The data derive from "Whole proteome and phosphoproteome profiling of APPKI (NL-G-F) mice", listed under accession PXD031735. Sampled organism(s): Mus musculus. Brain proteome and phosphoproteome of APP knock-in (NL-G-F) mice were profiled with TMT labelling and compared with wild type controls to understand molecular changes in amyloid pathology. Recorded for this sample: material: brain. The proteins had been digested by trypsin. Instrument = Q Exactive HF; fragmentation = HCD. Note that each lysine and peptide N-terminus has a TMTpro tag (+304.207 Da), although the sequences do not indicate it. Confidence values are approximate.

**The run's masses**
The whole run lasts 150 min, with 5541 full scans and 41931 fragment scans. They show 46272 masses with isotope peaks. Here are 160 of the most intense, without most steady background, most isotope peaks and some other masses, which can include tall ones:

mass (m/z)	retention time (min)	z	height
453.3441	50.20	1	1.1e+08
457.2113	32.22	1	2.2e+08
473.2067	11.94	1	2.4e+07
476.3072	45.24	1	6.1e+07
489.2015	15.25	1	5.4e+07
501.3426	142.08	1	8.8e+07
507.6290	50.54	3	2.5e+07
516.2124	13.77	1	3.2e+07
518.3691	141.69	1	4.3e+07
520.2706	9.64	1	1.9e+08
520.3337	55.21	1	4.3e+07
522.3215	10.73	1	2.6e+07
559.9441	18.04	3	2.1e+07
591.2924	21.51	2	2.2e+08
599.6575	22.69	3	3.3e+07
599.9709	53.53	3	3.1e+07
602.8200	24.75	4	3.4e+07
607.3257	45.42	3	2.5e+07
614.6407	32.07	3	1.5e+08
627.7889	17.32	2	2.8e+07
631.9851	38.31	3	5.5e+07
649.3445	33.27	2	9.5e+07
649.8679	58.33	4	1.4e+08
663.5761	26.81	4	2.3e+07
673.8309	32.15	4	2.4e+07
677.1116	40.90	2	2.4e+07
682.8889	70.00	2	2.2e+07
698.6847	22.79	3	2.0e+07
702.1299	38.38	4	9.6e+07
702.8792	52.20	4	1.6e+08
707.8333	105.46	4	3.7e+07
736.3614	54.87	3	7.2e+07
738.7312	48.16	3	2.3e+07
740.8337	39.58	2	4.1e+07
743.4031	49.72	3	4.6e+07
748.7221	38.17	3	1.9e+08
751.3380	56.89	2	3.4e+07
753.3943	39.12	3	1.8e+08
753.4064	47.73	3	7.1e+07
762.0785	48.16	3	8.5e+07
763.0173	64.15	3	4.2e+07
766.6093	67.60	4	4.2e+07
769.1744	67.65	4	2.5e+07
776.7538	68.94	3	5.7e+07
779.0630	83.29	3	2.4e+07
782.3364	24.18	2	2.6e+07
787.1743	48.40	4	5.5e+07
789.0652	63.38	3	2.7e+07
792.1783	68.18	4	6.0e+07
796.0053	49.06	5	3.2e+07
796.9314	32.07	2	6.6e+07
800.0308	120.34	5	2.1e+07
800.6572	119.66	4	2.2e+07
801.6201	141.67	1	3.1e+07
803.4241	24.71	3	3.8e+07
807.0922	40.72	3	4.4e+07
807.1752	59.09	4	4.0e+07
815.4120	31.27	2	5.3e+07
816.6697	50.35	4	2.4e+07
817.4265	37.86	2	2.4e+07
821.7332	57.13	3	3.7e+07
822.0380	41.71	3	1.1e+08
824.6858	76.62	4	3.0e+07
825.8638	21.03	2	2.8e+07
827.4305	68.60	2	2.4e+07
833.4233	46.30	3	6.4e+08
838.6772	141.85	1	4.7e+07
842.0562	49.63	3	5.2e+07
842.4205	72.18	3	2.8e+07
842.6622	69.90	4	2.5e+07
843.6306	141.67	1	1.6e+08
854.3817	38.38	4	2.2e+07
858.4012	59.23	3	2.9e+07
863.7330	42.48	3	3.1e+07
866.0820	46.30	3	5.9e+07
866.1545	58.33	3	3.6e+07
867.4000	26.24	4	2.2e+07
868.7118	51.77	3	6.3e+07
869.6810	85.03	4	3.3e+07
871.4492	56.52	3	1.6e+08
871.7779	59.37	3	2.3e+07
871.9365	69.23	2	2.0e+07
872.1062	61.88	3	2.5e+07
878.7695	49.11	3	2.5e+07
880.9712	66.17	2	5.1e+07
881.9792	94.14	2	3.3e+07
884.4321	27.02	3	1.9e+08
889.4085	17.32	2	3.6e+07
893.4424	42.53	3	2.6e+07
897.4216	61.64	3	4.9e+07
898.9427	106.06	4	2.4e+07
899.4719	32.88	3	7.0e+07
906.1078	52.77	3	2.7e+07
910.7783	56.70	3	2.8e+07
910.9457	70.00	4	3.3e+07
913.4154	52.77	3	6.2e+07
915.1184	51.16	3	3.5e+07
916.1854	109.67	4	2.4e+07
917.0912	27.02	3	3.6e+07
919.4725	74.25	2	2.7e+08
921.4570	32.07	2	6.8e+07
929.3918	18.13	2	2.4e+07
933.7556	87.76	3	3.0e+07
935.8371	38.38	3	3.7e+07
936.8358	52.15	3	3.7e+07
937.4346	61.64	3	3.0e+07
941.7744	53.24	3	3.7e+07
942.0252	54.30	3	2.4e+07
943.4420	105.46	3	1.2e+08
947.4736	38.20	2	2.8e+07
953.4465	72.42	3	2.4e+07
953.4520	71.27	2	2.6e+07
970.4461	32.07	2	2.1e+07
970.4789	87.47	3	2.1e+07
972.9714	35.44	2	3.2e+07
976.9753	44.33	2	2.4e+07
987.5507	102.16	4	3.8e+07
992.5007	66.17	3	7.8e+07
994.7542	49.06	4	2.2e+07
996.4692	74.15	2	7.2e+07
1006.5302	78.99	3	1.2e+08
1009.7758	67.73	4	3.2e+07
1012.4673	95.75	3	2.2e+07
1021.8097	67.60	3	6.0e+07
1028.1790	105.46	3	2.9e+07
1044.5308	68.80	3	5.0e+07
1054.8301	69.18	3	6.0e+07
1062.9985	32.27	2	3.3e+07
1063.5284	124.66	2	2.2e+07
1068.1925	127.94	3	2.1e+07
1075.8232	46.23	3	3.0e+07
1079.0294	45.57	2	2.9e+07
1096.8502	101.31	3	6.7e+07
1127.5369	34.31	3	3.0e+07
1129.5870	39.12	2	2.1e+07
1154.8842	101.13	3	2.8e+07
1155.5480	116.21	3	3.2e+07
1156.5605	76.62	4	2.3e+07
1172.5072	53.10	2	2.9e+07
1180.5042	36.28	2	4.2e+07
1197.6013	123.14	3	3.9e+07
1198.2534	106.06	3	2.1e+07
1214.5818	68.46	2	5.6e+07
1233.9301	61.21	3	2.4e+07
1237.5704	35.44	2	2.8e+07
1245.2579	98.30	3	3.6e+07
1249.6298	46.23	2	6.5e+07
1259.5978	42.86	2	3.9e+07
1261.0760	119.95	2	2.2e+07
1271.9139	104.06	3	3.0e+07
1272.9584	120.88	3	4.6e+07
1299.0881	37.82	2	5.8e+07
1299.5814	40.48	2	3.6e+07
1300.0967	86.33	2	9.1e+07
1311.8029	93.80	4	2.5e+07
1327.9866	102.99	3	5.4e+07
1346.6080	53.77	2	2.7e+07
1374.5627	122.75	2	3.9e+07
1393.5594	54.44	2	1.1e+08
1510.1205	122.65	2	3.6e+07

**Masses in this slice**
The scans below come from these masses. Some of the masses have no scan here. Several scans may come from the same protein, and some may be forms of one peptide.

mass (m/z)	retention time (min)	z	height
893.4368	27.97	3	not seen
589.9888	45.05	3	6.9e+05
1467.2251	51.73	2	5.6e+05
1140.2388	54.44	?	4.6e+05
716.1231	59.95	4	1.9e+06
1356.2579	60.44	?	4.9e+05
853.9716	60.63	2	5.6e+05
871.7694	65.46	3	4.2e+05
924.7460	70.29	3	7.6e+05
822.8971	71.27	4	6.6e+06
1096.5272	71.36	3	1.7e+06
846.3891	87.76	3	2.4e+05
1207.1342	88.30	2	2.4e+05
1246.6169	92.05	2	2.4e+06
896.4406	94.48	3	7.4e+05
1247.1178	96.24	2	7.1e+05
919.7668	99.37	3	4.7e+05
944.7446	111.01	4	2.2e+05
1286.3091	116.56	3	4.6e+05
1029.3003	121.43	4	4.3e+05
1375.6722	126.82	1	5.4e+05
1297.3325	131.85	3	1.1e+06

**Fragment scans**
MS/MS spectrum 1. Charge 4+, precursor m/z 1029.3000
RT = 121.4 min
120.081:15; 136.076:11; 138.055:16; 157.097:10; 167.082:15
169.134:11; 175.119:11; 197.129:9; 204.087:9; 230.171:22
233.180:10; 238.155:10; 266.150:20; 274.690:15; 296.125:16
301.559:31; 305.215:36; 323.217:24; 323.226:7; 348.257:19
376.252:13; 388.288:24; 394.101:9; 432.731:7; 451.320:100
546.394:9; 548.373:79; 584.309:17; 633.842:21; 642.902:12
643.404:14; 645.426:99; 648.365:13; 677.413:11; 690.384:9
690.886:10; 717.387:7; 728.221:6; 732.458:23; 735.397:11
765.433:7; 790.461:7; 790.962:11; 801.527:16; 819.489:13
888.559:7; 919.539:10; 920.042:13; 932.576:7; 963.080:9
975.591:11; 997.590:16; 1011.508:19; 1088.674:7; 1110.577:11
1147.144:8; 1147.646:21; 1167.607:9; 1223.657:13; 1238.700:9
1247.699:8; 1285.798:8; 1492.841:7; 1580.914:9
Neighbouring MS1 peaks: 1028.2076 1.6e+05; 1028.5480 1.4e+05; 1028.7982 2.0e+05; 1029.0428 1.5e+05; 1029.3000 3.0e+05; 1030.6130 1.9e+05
Ion assignments:
y1 175.119
y4 801.527
y5 888.559
y6 975.591
y7 1088.674
y9++ 642.902
b1 376.252
b4 648.365
b5 735.397
b7 1011.508
b8 1110.577
b9 1223.657
y10-H3PO4++ 677.413
y12-H3PO4++ 790.461
b5-H2O 717.387
b12-H3PO4++ 919.539
a1 348.257
imm(F) 120.081
intact tag 305.215
y9++ isotope 643.404
y12-H3PO4++ isotope 790.962
b12-H3PO4++ isotope 920.042
Call: ASGQSFEVILKS[+79.9663]PSDLSPES[+79.9663]PVLSSPPKR selected as M+2
Match confidence: 75%
Competing matches: ASGQSFEVILKSPSDLS[+79.9663]PES[+79.9663]PVLSSPPKR selected as M+2 - 20%
Too few site-determining ions to place the modification firmly.
From: Stathmin-3 (Stmn3, O70166)

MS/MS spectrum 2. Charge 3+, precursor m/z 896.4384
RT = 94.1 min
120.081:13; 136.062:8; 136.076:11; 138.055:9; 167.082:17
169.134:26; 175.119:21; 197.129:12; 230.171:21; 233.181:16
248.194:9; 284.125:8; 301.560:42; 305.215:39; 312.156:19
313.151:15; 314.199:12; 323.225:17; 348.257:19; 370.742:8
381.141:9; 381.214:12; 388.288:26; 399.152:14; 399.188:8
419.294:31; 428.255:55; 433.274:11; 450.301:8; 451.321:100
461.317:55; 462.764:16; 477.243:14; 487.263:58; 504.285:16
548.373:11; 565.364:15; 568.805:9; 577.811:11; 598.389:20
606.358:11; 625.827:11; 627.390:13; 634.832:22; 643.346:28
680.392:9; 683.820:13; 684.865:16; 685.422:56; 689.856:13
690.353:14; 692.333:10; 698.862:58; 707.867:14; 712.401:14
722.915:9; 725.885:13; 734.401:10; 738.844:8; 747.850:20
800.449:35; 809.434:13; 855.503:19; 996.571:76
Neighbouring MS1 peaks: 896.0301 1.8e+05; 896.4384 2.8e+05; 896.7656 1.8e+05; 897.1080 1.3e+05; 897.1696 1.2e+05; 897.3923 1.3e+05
Ion assignments:
y1 451.321
y2 598.389
y3 685.422
y4 800.449
y6 996.571
b1 461.317
b5++ 477.243
b3-H3PO4 627.390
b3-H3PO4++ 314.199
b4-H3PO4++ 370.742
b5-H3PO4 855.503
b5-H3PO4++ 428.255
b9-H3PO4++ 683.820
b10-H3PO4++ 747.850
int PVD 312.156
int PVDS 399.188
imm(F) 120.081
intact tag 305.215
Call: RPS[+79.9663]LDS[+79.9663]TENQVPVDSFK
Match confidence: 55%
Competing matches: RPS[+79.9663]LDST[+79.9663]ENQVPVDSFK - 45%
Too few site-determining ions to place the modification firmly.
From: Proto-oncogene tyrosine-protein kinase receptor Ret (Ret, P35546)

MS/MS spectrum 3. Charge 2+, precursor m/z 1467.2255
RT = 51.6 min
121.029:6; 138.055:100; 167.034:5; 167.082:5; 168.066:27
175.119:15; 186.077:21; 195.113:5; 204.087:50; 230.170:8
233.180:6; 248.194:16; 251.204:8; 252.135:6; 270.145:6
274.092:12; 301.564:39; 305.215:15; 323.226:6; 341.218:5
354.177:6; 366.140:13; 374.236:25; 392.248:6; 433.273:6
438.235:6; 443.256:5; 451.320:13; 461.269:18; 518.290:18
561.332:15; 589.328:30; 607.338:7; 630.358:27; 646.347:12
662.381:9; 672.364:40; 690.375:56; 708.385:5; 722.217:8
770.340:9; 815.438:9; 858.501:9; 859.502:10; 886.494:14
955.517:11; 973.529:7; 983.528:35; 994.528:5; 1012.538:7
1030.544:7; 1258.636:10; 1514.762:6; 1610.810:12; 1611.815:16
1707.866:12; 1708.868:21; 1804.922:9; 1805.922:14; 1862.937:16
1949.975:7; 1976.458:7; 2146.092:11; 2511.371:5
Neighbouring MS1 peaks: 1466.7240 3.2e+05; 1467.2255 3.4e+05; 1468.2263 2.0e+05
Ion assignments:
y1 175.119
y6 630.358
y8 815.438
y10 983.528
y13 1258.636
y17 1610.810
y18 1707.866
y19 1804.922
b1 392.248
b2-H3PO4 461.269
b3-H3PO4 518.290
b4-H3PO4 589.328
b5-H3PO4 690.375
b5-H2O 770.340
b7-H3PO4 886.494
b8-H3PO4 973.529
b9-H3PO4 1030.544
int GPP 252.135
int ATP 270.145
int PAGQ 354.177
int PVSGP 438.235
intact tag 305.215
y17 isotope 1611.815
y18 isotope 1708.868
y19 isotope 1805.922
Call: SS[+79.9663]GATPVSGPPPPSASSTPAGQPTAVSR selected as M+1
Match confidence: 65%
Competing matches: S[+79.9663]SGATPVSGPPPPSASSTPAGQPTAVSR selected as M+1 - 30%
Too few site-determining ions to place the modification firmly.
From: SRC kinase signaling inhibitor 1 (Srcin1, Q9QWI6)

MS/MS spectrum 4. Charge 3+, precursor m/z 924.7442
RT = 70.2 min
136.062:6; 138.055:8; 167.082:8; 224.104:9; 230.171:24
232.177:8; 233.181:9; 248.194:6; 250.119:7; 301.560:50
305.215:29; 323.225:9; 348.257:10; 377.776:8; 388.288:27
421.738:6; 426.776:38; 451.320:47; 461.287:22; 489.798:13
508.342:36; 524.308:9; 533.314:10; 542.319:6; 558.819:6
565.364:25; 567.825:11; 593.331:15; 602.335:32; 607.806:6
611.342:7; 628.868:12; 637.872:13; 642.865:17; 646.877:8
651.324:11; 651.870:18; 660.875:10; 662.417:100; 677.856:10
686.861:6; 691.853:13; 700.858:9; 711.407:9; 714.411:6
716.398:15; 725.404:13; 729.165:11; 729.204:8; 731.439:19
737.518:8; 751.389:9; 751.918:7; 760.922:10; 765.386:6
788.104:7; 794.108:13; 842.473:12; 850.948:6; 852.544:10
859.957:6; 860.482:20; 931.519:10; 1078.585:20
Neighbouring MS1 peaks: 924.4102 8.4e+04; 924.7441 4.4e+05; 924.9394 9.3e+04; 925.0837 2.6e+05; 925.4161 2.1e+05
Ion assignments:
y1 451.320
y2 508.342
y3 565.364
y4 662.417
b1 737.518
b2 852.544
b2++ 426.776
y5-H3PO4 731.439
y6-H3PO4 860.482
y7-H3PO4 931.519
y8-H3PO4 1078.585
b3-H3PO4++ 461.287
b4-H3PO4++ 489.798
b5-H3PO4++ 533.314
intact tag 305.215
Call: KDS[+79.9663]GSS[+79.9663]S[+79.9663]VFAES[+79.9663]PGGK
Match confidence: 90%
Competing matches: KDS[+79.9663]GS[+79.9663]SS[+79.9663]VFAES[+79.9663]PGGK - 5%
Too few site-determining ions to place the modification firmly.
From: SRC kinase signaling inhibitor 1 (Srcin1, Q9QWI6)

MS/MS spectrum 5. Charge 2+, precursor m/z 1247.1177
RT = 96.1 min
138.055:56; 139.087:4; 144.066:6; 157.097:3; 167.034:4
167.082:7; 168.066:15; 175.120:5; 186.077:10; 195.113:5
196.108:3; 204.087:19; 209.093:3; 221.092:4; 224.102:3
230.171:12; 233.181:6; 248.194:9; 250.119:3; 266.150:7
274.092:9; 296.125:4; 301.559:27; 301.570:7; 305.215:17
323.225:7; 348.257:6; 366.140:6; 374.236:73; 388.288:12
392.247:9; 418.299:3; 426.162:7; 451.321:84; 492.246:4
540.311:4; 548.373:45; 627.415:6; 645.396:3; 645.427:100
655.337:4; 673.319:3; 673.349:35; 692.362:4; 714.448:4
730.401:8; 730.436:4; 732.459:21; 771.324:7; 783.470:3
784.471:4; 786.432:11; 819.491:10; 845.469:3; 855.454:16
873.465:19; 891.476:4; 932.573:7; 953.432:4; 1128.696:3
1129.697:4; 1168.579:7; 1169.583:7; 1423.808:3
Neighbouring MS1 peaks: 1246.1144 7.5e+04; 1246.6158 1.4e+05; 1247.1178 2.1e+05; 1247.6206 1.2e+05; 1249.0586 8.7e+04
Ion assignments:
y1 451.321
y2 548.373
y3 645.427
y4 732.459
y5 819.491
y6 932.573
y8 1128.696
b4 771.324
y3-H2O 627.415
y4-H2O 714.448
y11-H3PO4 1423.808
b4-H3PO4 673.349
b5-H3PO4 786.432
b6-H3PO4 873.465
b6-H2O 953.432
int PP 195.113
intact tag 305.215
y8 isotope 1129.697
Call: S[+79.9663]PSDLSPES[+79.9663]PVLSSPPK selected as M+1
Match confidence: 60%
Competing matches: SPS[+79.9663]DLSPES[+79.9663]PVLSSPPK selected as M+1 - 40%
Too few site-determining ions to place the modification firmly.
From: Stathmin-3 (Stmn3, O70166)

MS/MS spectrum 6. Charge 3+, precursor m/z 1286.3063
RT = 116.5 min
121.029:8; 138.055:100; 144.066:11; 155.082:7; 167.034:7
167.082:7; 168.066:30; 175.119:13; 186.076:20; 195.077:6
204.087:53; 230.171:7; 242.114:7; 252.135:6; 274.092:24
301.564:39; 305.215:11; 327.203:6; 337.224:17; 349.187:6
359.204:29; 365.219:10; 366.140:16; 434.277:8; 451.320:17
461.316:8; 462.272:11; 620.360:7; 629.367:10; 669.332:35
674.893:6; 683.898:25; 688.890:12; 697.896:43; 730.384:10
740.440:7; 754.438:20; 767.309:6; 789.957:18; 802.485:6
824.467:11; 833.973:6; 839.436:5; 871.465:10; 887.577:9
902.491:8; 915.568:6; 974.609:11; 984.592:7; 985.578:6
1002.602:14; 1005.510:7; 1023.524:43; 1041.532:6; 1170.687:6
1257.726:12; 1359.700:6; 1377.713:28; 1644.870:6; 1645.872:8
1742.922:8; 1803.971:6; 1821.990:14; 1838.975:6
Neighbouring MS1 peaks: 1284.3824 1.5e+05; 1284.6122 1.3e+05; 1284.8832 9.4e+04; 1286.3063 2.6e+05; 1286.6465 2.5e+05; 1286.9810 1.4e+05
Ion assignments:
y1 175.119
y3 359.204
y7 767.309
b1 461.316
b4 802.485
b5 915.568
b6 1002.602
b8 1170.687
b9 1257.726
b9++ 629.367
b10++ 697.896
b11++ 754.438
b12++ 789.957
y7-H3PO4 669.332
y9-H3PO4 839.436
y11-H3PO4 1023.524
y15-H3PO4 1377.713
y18-H3PO4 1644.870
y19-H3PO4++ 871.465
y20-H3PO4 1838.975
b6-H2O 984.592
b6-NH3 985.578
b9-H2O++ 620.360
b10-H2O++ 688.890
b13-H2O++ 824.467
b15-H3PO4 1821.990
b24-NH3++ 1359.700
a5 887.577
a6 974.609
int PG 155.082
int PSG 242.114
int PPG 252.135
int PPPG 349.187
int PPGL 365.219
int PPPGL 462.272
intact tag 305.215
y18-H3PO4 isotope 1645.872
Call: RLNNLSPASHLASSS[+79.9663]PPPGLPSGLPSGLPSGS[+79.9663]PSR selected as M+1
Match confidence: 45%
Competing matches: RLNNLSPASHLAS[+79.9663]SSPPPGLPSGLPSGLPSGS[+79.9663]PSR selected as M+1 - 40%; RLNNLSPASHLASSS[+79.9663]PPPGLPSGLPSGLPS[+79.9663]GSPSR selected as M+1 - 5%; RLNNLSPASHLASS[+79.9663]SPPPGLPSGLPSGLPSGS[+79.9663]PSR selected as M+1 - 5%
Too few site-determining ions to place the modification firmly.
From: SRC kinase signaling inhibitor 1 (Srcin1, Q9QWI6)

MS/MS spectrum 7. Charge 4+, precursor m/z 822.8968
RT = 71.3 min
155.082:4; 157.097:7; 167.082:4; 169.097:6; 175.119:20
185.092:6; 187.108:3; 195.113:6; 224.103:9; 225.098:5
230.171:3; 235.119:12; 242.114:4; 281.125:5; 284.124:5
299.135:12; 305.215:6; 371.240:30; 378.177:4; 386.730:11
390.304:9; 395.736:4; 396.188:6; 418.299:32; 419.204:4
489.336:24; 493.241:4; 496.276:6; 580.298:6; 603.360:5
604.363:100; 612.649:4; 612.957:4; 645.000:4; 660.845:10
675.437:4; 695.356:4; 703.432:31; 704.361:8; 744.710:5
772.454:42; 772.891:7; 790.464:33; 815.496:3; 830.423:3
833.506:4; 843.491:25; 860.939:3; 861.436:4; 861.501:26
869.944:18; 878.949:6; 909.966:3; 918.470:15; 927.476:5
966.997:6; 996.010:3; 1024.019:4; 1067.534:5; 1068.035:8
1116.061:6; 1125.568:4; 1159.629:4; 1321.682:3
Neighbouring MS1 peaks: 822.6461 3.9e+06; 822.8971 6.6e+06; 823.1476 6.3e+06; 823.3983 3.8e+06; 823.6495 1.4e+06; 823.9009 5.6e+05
Ion assignments:
y1 175.119
y3 371.240
b1 418.299
b2 489.336
b3 604.363
b4 703.432
b5 790.464
b6 861.501
y10-H3PO4++ 496.276
y16-H3PO4++ 830.423
y17-H3PO4++ 878.949
y18-H3PO4++ 927.476
b5-H2O 772.454
b6-H2O 843.491
a1 390.304
a4 675.437
a6 833.506
int GP 155.082
int SP-CO 157.097
int SP-H2O 167.082
int AP 169.097
int SP 185.092
int VS 187.108
int PP 195.113
int SGP-H2O 224.103
int HS 225.098
int PH 235.119
int SGP 242.114
int PPHS 419.204
intact tag 305.215
Call: LADVSAPS[+79.9663]GGPPPPHSPYSGPPSRGS[+79.9663]PVR selected as M+1
Match confidence: 50%
Competing matches: LADVSAPSGGPPPPHS[+79.9663]PYSGPPSRGS[+79.9663]PVR selected as M+1 - 15%; LADVSAPS[+79.9663]GGPPPPHSPYSGPPS[+79.9663]RGSPVR selected as M+1 - 10%; other - 25%
Too few site-determining ions to place the modification firmly.
From: SRC kinase signaling inhibitor 1 (Srcin1, Q9QWI6), if the peptide is right

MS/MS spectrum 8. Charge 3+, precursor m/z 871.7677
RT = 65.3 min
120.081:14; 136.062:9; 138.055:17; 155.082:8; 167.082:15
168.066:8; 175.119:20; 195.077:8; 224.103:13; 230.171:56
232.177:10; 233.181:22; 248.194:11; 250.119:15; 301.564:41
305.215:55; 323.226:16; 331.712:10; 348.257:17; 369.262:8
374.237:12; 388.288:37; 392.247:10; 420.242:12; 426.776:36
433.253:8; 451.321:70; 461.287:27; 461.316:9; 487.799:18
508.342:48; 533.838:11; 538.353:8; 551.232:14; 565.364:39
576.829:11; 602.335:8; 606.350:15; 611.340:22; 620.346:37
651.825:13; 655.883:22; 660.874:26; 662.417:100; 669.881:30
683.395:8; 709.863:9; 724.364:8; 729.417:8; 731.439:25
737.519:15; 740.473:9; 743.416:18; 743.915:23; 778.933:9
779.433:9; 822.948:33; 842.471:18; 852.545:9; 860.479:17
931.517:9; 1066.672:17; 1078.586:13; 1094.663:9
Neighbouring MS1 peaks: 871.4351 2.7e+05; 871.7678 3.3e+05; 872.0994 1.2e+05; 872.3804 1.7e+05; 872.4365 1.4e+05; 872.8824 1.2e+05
Ion assignments:
y1 451.321
y2 508.342
y3 565.364
y4 662.417
y4++ 331.712
b1 737.519
b1++ 369.262
b2 852.545
b2++ 426.776
y5-H3PO4 731.439
y6-H3PO4 860.479
y7-H3PO4 931.517
y8-H3PO4 1078.586
b3-H3PO4++ 461.287
b6-H3PO4++ 576.829
b7-H3PO4++ 620.346
b8-H3PO4++ 669.881
b8-H2O++ 709.863
b9-H3PO4++ 743.416
b10-H3PO4++ 778.933
int PG 155.082
imm(F) 120.081
intact tag 305.215
b9-H3PO4++ isotope 743.915
b10-H3PO4++ isotope 779.433
Call: KDS[+79.9663]GSSSVFAES[+79.9663]PGGK selected as M+1
Match confidence: 65%
Competing matches: KDSGSS[+79.9663]SVFAES[+79.9663]PGGK selected as M+1 - 15%; KDSGS[+79.9663]SSVFAES[+79.9663]PGGK selected as M+1 - 5%; other - 15%
Too few site-determining ions to place the modification firmly.
From: SRC kinase signaling inhibitor 1 (Srcin1, Q9QWI6)

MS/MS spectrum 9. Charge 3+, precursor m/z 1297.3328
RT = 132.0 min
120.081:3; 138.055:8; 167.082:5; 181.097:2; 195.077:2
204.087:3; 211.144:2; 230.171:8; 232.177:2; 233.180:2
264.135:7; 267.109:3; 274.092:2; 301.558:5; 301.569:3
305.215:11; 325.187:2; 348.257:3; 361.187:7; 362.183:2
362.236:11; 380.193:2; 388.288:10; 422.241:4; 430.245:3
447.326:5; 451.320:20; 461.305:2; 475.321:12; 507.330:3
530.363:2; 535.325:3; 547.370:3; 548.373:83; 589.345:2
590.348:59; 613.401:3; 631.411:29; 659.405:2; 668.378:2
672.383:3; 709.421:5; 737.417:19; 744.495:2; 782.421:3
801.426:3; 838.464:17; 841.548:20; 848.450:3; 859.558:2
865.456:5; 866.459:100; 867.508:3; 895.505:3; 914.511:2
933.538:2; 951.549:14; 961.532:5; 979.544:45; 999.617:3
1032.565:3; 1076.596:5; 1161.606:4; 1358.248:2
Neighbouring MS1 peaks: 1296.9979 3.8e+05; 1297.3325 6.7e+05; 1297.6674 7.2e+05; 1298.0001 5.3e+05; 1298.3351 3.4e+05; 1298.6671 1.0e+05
Ion assignments:
y1 451.320
y2 548.373
b1 362.236
b2 475.321
b3 590.348
b4 737.417
b5 866.459
b6 979.544
b7 1076.596
y2-H2O 530.363
y3-H3PO4 631.411
y4-H3PO4 744.495
y5-H3PO4 841.548
y7-H3PO4 999.617
b5-H2O 848.450
b6-H2O 961.532
a2 447.326
a4 709.421
a5 838.464
a6 951.549
int IP 211.144
int HE 267.109
int PLN 325.187
int LHE-H2O 362.183
int LHE 380.193
int PPLN 422.241
int PPLNL 535.325
int PPLNLH 672.383
imm(F) 120.081
intact tag 305.215
Call: GLDFEIPPPS[+79.9663]PPLNLHELSGPAEGTPLT[+79.9663]PK selected as M+1
Match confidence: 65%
Competing matches: GLDFEIPPPSPPLNLHELS[+79.9663]GPAEGTPLT[+79.9663]PK selected as M+1 - 20%; other - 15%
Too few site-determining ions to place the modification firmly.
From: SRC kinase signaling inhibitor 1 (Srcin1, Q9QWI6)

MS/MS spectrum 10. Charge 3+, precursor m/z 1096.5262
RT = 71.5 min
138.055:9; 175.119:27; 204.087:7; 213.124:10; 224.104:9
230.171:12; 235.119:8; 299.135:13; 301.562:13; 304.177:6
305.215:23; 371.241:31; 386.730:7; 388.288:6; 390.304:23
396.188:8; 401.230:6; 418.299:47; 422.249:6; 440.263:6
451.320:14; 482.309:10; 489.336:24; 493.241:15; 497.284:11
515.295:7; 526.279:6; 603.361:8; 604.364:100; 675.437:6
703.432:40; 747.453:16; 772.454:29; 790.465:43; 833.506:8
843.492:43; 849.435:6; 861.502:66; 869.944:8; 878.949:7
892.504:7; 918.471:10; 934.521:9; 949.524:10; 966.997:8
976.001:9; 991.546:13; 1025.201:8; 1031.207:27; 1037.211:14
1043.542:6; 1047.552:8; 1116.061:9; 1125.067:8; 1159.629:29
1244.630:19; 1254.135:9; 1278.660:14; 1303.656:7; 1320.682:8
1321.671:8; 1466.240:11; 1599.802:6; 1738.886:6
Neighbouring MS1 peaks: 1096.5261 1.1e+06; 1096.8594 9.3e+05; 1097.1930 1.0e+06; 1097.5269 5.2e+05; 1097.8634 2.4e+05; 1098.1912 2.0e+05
Ion assignments:
y1 175.119
y3 371.241
b1 418.299
b2 489.336
b3 604.364
b4 703.432
b5 790.465
b6 861.502
b10 1159.629
y4-H3PO4 440.263
y5-H3PO4 497.284
y9-H3PO4 934.521
y10-H3PO4 991.546
b5-H2O 772.454
b6-H2O 843.492
a1 390.304
a4 675.437
a6 833.506
int PH 235.119
int PSGG 299.135
int PSGGP 396.188
int PSGGPP 493.241
int PPPPH 526.279
intact tag 305.215
Call: LADVSAPSGGPPPPHS[+79.9663]PYSGPPSRGS[+79.9663]PVR
Match confidence: 35%
Competing matches: LADVSAPSGGPPPPHSPYS[+79.9663]GPPSRGS[+79.9663]PVR - 25%; LADVSAPS[+79.9663]GGPPPPHSPYSGPPSRGS[+79.9663]PVR - 15%; other - 25%
Too few site-determining ions to place the modification firmly.
From: SRC kinase signaling inhibitor 1 (Srcin1, Q9QWI6), if the peptide is right

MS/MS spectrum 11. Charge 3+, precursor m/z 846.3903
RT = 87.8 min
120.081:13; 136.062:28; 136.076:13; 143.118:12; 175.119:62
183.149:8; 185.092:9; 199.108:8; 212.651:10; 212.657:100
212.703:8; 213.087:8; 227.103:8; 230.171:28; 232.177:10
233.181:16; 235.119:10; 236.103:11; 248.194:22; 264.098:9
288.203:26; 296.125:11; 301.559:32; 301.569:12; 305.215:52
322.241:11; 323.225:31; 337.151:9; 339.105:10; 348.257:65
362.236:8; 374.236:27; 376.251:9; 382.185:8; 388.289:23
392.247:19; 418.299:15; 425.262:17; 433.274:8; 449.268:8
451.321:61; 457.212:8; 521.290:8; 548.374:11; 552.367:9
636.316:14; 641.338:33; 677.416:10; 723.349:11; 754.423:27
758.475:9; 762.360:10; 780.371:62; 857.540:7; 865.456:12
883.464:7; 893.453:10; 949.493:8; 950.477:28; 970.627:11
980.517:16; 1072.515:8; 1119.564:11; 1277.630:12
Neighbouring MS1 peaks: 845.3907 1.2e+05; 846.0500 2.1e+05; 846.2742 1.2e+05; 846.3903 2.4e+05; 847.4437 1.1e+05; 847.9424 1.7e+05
Ion assignments:
y1 175.119
y2 288.203
y3 425.262
y5 641.338
y6 754.423
y7 883.464
y8 980.517
b1 392.247
b2 521.290
b3 636.316
b4 723.349
b5 780.371
b6 893.453
b7 950.477
y7-H2O 865.456
b5-H2O 762.360
intact tag 305.215
Call: SEDSGIGLS[+79.9663]ASS[+79.9663]PELSEHLR selected as M+2
Match confidence: 45%
Competing matches: SEDSGIGLSAS[+79.9663]S[+79.9663]PELSEHLR selected as M+2 - 40%; SEDSGIGLS[+79.9663]AS[+79.9663]SPELSEHLR selected as M+2 - 10%
Too few site-determining ions to place the modification firmly.
From: Protein DOP1B (Dop1b, Q3UHQ6)

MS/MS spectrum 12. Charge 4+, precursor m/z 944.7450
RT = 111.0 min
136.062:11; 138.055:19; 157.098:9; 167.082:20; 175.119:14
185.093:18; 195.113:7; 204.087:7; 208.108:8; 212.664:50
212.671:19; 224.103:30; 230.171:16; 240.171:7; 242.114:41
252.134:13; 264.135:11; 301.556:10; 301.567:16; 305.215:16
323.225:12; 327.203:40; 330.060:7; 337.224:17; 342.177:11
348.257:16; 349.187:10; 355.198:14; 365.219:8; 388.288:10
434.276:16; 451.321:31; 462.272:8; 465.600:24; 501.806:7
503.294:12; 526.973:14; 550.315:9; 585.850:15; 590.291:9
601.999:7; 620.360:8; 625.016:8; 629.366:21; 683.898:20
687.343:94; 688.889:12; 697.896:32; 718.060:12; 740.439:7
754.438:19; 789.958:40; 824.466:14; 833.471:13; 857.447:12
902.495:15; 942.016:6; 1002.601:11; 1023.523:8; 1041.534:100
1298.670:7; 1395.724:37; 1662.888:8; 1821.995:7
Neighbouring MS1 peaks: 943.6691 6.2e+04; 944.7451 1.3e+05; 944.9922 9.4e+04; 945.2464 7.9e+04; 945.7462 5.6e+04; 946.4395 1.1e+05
Ion assignments:
y1 175.119
y5++ 252.134
y6 590.291
y7 687.343
y9 857.447
y11 1041.534
y14 1298.670
y15 1395.724
y18 1662.888
b6 1002.601
b6++ 501.806
b8++ 585.850
b9++ 629.366
b10++ 697.896
b10+++ 465.600
b11++ 754.438
b11+++ 503.294
b12++ 789.958
b12+++ 526.973
b13++ 833.471
y3-NH3 342.177
y11-H2O 1023.523
b9-H2O++ 620.360
b10-H2O++ 688.889
b13-H2O++ 824.466
b15-H3PO4 1821.995
int SP-CO 157.098
int SP-H2O 167.082
int SP 185.093
int PP 195.113
int PSG-H2O 224.103
int PSG 242.114
int PPPG 349.187
int GLPS 355.198
int PPGL 365.219
int PPPGL 462.272
intact tag 305.215
Call: RLNNLSPASHLASSS[+79.9663]PPPGLPSGLPSGLPSGSPSR
Match confidence: 75%
Competing matches: RLNNLSPASHLASS[+79.9663]SPPPGLPSGLPSGLPSGSPSR - 15%; RLNNLSPASHLAS[+79.9663]SSPPPGLPSGLPSGLPSGSPSR - 10%
Too few site-determining ions to place the modification firmly.
From: SRC kinase signaling inhibitor 1 (Srcin1, Q9QWI6)

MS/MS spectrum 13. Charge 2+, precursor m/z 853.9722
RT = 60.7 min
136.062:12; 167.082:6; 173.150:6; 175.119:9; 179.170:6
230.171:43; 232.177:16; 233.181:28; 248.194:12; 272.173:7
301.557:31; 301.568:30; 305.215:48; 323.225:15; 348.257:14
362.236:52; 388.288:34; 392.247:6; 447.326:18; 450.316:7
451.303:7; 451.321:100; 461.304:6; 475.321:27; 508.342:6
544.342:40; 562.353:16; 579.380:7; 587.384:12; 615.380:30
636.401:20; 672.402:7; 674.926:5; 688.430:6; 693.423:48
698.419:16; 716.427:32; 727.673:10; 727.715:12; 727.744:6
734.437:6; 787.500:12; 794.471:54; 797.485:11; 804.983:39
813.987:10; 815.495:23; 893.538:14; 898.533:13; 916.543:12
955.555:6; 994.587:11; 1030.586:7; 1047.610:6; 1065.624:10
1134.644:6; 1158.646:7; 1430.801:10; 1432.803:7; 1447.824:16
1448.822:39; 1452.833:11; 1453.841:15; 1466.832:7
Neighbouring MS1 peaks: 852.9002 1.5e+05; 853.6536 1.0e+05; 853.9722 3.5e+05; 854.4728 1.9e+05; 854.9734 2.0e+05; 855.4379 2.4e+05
Ion assignments:
y1 451.321
y2 579.380
y3 636.401
y4 693.423
y5 794.471
y6 893.538
y7 994.587
y8 1065.624
b1 362.236
b2 475.321
y2-NH3 562.353
y8-H2O 1047.610
y9-H3PO4 1134.644
b3-H3PO4 544.342
b4-H3PO4 615.380
b5-H3PO4 716.427
b6-H3PO4 815.495
b7-H3PO4 916.543
b9-H3PO4 1030.586
b10-H3PO4 1158.646
a2 447.326
precursor-H3PO4++ 804.983
intact tag 305.215
Call: GLS[+79.9663]ATVTGGQK
Match confidence: 99%
Competing matches: none in contention
From: Myelin proteolipid protein (Plp1, P60202)

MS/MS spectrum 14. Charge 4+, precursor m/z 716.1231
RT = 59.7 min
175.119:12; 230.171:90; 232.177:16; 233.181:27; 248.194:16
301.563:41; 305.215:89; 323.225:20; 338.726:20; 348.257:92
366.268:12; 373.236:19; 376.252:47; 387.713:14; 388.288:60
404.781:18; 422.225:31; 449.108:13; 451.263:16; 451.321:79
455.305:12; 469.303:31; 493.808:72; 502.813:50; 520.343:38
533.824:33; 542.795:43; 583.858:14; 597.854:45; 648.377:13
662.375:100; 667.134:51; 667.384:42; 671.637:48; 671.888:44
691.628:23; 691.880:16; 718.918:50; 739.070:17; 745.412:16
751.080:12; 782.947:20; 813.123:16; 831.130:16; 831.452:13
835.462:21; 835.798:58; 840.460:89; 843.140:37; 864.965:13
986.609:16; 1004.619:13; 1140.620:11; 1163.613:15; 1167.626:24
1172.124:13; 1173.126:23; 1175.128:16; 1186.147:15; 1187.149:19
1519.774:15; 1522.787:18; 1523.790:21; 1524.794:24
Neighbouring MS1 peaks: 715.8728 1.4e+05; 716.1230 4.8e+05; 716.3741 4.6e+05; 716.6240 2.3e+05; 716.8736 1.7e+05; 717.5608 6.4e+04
Ion assignments:
y1 451.321
y3++ 387.713
b1 376.252
b2++ 404.781
b3++ 469.303
b4++ 533.824
b5++ 597.854
b6++ 662.375
b7++ 718.918
b8++ 782.947
b9++ 840.460
y2-H3PO4 520.343
y3-H3PO4++ 338.726
y4-H3PO4++ 422.225
y6-H3PO4++ 542.795
b9-H2O++ 831.452
a1 348.257
precursor-H3PO4++++ 691.628
intact tag 305.215
precursor-H3PO4++++ isotope 691.880
Call: AKEEQELQDIQS[+79.9663]RS[+79.9663]K
Match confidence: 99%
Competing matches: none in contention
From: Neuronal membrane glycoprotein M6-b (Gpm6b, P35803)

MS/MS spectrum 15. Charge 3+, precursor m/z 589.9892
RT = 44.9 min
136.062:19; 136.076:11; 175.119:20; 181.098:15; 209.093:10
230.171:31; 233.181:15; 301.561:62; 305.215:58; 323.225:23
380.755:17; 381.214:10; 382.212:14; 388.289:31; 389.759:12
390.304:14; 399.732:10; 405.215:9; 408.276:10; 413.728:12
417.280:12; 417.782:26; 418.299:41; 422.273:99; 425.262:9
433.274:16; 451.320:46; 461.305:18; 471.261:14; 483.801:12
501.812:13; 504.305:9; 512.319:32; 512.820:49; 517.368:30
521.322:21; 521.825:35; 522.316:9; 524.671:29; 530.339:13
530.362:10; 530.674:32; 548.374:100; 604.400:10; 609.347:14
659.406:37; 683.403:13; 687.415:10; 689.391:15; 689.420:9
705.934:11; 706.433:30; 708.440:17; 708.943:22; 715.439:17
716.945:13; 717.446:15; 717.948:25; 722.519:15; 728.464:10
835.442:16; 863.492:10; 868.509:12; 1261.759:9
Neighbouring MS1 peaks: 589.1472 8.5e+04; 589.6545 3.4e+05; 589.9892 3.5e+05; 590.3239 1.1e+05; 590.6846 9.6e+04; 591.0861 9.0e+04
Ion assignments:
y1 451.320
y2 548.374
y4++ 413.728
b1 418.299
b2 517.368
b3 604.400
b4++ 380.755
b5++ 471.261
y2-H2O 530.362
y4-H3PO4 728.464
y4-NH3++ 405.215
b5-H3PO4++ 422.273
a1 390.304
intact tag 305.215
Call: LVSRT[+79.9663]PT[+79.9663]PK selected as M+1
Match confidence: 99%
Competing matches: none in contention
From: Probable JmjC domain-containing histone demethylation protein 2C (Jmjd1c, Q69ZK6)

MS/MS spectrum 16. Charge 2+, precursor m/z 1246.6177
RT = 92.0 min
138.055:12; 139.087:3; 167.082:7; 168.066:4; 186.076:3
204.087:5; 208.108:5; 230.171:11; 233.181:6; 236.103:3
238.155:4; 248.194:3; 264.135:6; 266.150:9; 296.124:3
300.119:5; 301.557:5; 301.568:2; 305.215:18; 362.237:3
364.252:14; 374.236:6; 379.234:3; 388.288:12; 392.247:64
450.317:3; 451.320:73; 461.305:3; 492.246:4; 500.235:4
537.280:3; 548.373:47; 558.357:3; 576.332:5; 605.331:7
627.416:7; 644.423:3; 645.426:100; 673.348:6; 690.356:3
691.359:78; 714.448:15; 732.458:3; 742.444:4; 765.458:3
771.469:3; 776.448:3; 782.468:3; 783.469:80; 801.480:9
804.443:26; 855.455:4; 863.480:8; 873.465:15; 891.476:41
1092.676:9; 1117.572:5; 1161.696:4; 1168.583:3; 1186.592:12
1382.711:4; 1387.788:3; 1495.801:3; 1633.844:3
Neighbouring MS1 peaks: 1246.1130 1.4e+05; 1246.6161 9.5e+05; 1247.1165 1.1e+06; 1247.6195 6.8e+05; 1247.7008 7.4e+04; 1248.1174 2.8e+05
Ion assignments:
y1 451.320
y2 548.373
y3 645.426
b1 392.247
b3 576.332
b4 691.359
b5 804.443
b6 891.476
b8 1117.572
y3-H2O 627.416
y4-H3PO4 714.448
y5-H3PO4 801.480
b4-H2O 673.348
b6-H2O 873.465
b9-H3PO4 1186.592
b11-H3PO4 1382.711
b12-H3PO4 1495.801
a1 364.252
a2 461.305
a5 776.448
a6 863.480
int PSD 300.119
int PSDLS 500.235
intact tag 305.215
Call: SPSDLSPES[+79.9663]PVLSS[+79.9663]PPK
Match confidence: 70%
Competing matches: SPSDLSPES[+79.9663]PVLS[+79.9663]SPPK - 30%
Too few site-determining ions to place the modification firmly.
From: Stathmin-3 (Stmn3, O70166)

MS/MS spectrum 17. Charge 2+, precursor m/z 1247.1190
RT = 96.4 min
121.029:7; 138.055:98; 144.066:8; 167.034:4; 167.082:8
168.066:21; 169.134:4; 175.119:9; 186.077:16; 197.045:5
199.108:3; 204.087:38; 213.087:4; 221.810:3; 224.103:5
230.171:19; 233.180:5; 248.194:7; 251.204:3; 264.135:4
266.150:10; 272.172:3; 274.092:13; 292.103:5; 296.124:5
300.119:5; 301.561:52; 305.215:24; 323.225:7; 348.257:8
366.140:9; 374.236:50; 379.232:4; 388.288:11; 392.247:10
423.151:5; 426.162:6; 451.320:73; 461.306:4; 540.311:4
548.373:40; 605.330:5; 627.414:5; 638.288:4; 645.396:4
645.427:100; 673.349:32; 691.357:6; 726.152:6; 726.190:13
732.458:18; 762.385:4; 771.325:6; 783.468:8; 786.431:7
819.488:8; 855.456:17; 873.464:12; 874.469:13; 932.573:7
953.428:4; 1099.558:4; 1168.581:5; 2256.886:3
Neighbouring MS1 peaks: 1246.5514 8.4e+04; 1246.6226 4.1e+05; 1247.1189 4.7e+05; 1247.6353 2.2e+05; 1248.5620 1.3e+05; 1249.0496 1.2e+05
Ion assignments:
y1 451.320
y2 548.373
y3 645.427
y4 732.458
y5 819.488
y6 932.573
b4 771.325
y3-H2O 627.414
b3-H2O 638.288
b4-H3PO4 673.349
b5-H3PO4 786.431
b6-H3PO4 873.464
b6-H2O 953.428
b8-H3PO4 1099.558
int PSD 300.119
intact tag 305.215
b6-H3PO4 isotope 874.469
Call: S[+79.9663]PSDLSPES[+79.9663]PVLSSPPK selected as M+1
Match confidence: 80%
Competing matches: SPS[+79.9663]DLSPES[+79.9663]PVLSSPPK selected as M+1 - 15%
Too few site-determining ions to place the modification firmly.
From: Stathmin-3 (Stmn3, O70166)

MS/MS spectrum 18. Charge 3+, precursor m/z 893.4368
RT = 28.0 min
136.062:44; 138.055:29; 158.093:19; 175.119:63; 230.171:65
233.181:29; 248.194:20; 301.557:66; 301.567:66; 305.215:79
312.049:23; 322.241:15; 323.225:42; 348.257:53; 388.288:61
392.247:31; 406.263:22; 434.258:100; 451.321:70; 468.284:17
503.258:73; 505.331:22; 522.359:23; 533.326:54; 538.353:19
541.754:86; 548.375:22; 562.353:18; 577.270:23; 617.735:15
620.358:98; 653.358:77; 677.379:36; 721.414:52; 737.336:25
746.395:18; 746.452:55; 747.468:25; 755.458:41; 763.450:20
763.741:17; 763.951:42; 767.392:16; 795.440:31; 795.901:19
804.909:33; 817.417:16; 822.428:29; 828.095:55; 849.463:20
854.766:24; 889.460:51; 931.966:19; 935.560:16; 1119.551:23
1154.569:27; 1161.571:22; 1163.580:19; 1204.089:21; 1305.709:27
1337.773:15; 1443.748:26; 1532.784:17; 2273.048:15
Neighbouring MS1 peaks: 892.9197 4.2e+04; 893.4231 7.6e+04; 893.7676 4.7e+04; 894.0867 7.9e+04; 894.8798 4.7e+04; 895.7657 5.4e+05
Ion assignments:
y1 175.119
y5 503.258
y6 935.560
y6++ 468.284
y10 1305.709
y10++ 653.358
b1 434.258
b2 533.326
b3 620.358
b4 677.379
b6 889.460
y1-NH3 158.093
a1 406.263
a2 505.331
intact tag 305.215
Call: EVSGPN[+0.9840]ET[+79.9663]SSPGSEKPSGSR
Match confidence: 55%
Competing matches: EVSGPNETSS[+79.9663]PGSEKPSGSR selected as M+1 - 20%; EVSGPNET[+79.9663]SSPGSEKPSGSR selected as M+1 - 10%; EVSGPNETS[+79.9663]SPGSEKPSGSR selected as M+1 - 5%
From: SRC kinase signaling inhibitor 1 (Srcin1, Q9QWI6)

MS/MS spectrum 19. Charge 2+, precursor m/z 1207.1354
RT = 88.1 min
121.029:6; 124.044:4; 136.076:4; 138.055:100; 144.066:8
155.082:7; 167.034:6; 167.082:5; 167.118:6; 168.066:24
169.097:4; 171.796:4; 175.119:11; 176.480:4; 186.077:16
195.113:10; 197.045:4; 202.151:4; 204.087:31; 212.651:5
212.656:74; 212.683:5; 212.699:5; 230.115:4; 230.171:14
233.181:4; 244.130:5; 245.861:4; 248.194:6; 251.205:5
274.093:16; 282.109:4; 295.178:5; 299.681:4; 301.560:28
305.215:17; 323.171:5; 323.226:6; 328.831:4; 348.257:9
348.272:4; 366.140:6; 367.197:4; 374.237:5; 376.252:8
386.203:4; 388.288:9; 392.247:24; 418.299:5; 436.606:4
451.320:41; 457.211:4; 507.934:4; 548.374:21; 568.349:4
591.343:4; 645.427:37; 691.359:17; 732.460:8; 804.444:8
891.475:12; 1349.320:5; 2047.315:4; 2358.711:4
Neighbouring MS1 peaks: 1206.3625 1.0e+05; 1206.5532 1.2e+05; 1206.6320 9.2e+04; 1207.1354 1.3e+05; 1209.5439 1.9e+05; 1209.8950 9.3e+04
Ion assignments:
y1 451.320
y2 548.374
y3 645.427
y4 732.460
b1 392.247
b4 691.359
b5 804.444
b6 891.475
intact tag 305.215
Call: SPSDLSPES[+79.9663]PVLSSPPK selected as M+1
Match confidence: 80%
Competing matches: SPSDLSPESPVLS[+79.9663]SPPK selected as M+1 - 10%
Too few site-determining ions to place the modification firmly.
From: Stathmin-3 (Stmn3, O70166)

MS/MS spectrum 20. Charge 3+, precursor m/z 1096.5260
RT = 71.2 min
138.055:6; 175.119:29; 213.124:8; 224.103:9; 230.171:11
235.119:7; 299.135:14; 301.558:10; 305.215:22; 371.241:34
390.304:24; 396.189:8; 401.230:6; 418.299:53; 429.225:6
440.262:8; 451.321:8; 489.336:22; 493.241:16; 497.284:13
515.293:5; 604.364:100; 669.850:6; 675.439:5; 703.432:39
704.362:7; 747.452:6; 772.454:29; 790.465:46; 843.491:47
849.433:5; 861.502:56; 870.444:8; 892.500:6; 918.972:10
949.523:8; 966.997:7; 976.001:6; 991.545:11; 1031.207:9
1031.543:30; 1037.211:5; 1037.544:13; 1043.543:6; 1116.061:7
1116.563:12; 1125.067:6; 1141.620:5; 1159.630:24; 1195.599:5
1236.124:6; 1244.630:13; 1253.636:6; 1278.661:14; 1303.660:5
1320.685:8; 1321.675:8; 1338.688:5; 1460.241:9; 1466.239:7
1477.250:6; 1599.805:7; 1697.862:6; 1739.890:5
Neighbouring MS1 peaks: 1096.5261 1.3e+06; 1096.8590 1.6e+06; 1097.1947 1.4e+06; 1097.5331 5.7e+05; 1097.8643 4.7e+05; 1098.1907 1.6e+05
Ion assignments:
y1 175.119
y3 371.241
b1 418.299
b2 489.336
b3 604.364
b4 703.432
b5 790.465
b6 861.502
b10 1159.630
y4-H3PO4 440.262
y5-H3PO4 497.284
y10-H3PO4 991.545
y13-H3PO4 1338.688
y13-H3PO4++ 669.850
b5-H2O 772.454
b6-H2O 843.491
b10-H2O 1141.620
a1 390.304
a4 675.439
int PH 235.119
int PSGG 299.135
int PSGGP 396.189
int PPPH 429.225
int PSGGPP 493.241
intact tag 305.215
Call: LADVSAPSGGPPPPHS[+79.9663]PYSGPPSRGS[+79.9663]PVR
Match confidence: 75%
Competing matches: LADVSAPS[+79.9663]GGPPPPHSPYSGPPSRGS[+79.9663]PVR - 5%; other - 20%
Too few site-determining ions to place the modification firmly.
From: SRC kinase signaling inhibitor 1 (Srcin1, Q9QWI6)

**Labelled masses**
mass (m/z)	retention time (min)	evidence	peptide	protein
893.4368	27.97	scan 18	EVSGPN[+0.9840]ET[+79.9663]SSPGSEKPSGSR (modification uncertain)	Srcin1
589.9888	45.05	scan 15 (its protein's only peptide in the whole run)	LVSRT[+79.9663]PT[+79.9663]PK selected as M+1	Jmjd1c (rests on one peptide)
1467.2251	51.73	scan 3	SS[+79.9663]GATPVSGPPPPSASSTPAGQPTAVSR selected as M+1 (site uncertain)	Srcin1
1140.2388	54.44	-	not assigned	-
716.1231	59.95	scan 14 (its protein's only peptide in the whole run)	AKEEQELQDIQS[+79.9663]RS[+79.9663]K	Gpm6b (rests on one peptide)
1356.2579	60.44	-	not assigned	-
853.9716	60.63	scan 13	GLS[+79.9663]ATVTGGQK	Plp1
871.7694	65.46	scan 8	KDS[+79.9663]GSSSVFAES[+79.9663]PGGK selected as M+1 (site uncertain)	Srcin1
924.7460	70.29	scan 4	KDS[+79.9663]GSS[+79.9663]S[+79.9663]VFAES[+79.9663]PGGK (site uncertain)	Srcin1
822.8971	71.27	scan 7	LADVSAPS[+79.9663]GGPPPPHSPYSGPPSRGS[+79.9663]PVR selected as M+1 (uncertain)	Srcin1, if the peptide is right
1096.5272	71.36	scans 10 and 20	LADVSAPSGGPPPPHS[+79.9663]PYSGPPSRGS[+79.9663]PVR (site uncertain)	Srcin1
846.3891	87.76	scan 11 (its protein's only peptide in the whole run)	SEDSGIGLS[+79.9663]ASS[+79.9663]PELSEHLR selected as M+2 (site uncertain)	Dop1b (rests on one peptide)
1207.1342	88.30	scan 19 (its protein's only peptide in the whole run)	SPSDLSPES[+79.9663]PVLSSPPK selected as M+1 (site uncertain)	Stmn3 (rests on one peptide)
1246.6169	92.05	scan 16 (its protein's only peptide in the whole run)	SPSDLSPES[+79.9663]PVLSS[+79.9663]PPK (site uncertain)	Stmn3 (rests on one peptide)
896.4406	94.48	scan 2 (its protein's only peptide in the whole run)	RPS[+79.9663]LDS[+79.9663]TENQVPVDSFK (site uncertain)	Ret (rests on one peptide)
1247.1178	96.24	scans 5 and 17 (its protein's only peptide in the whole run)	S[+79.9663]PSDLSPES[+79.9663]PVLSSPPK selected as M+1 (site uncertain)	Stmn3 (rests on one peptide)
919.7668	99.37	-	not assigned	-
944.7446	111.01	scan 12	RLNNLSPASHLASSS[+79.9663]PPPGLPSGLPSGLPSGSPSR (site uncertain)	Srcin1
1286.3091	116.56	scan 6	RLNNLSPASHLASSS[+79.9663]PPPGLPSGLPSGLPSGS[+79.9663]PSR selected as M+1 (site uncertain)	Srcin1
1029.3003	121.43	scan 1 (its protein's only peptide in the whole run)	ASGQSFEVILKS[+79.9663]PSDLSPES[+79.9663]PVLSSPPKR selected as M+2 (site uncertain)	Stmn3 (rests on one peptide)
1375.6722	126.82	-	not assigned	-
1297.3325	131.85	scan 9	GLDFEIPPPS[+79.9663]PPLNLHELSGPAEGTPLT[+79.9663]PK selected as M+1 (site uncertain)	Srcin1

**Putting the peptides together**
- Scans 1, 5, 16, 17 and 19: 2 peptides of Stathmin-3 (Stmn3, O70166). These scans cover residues 49-77 of its 180 residues.
- Scans 3, 4, 6, 8, 9, 12, 18 and 20: 6 peptides of SRC kinase signaling inhibitor 1 (Srcin1, Q9QWI6). These scans cover residues 361-395, 544-572, 577-592, 687-714, 924-953 and 1213-1232 of its 1250 residues. Scans 7 and 10 may belong here too.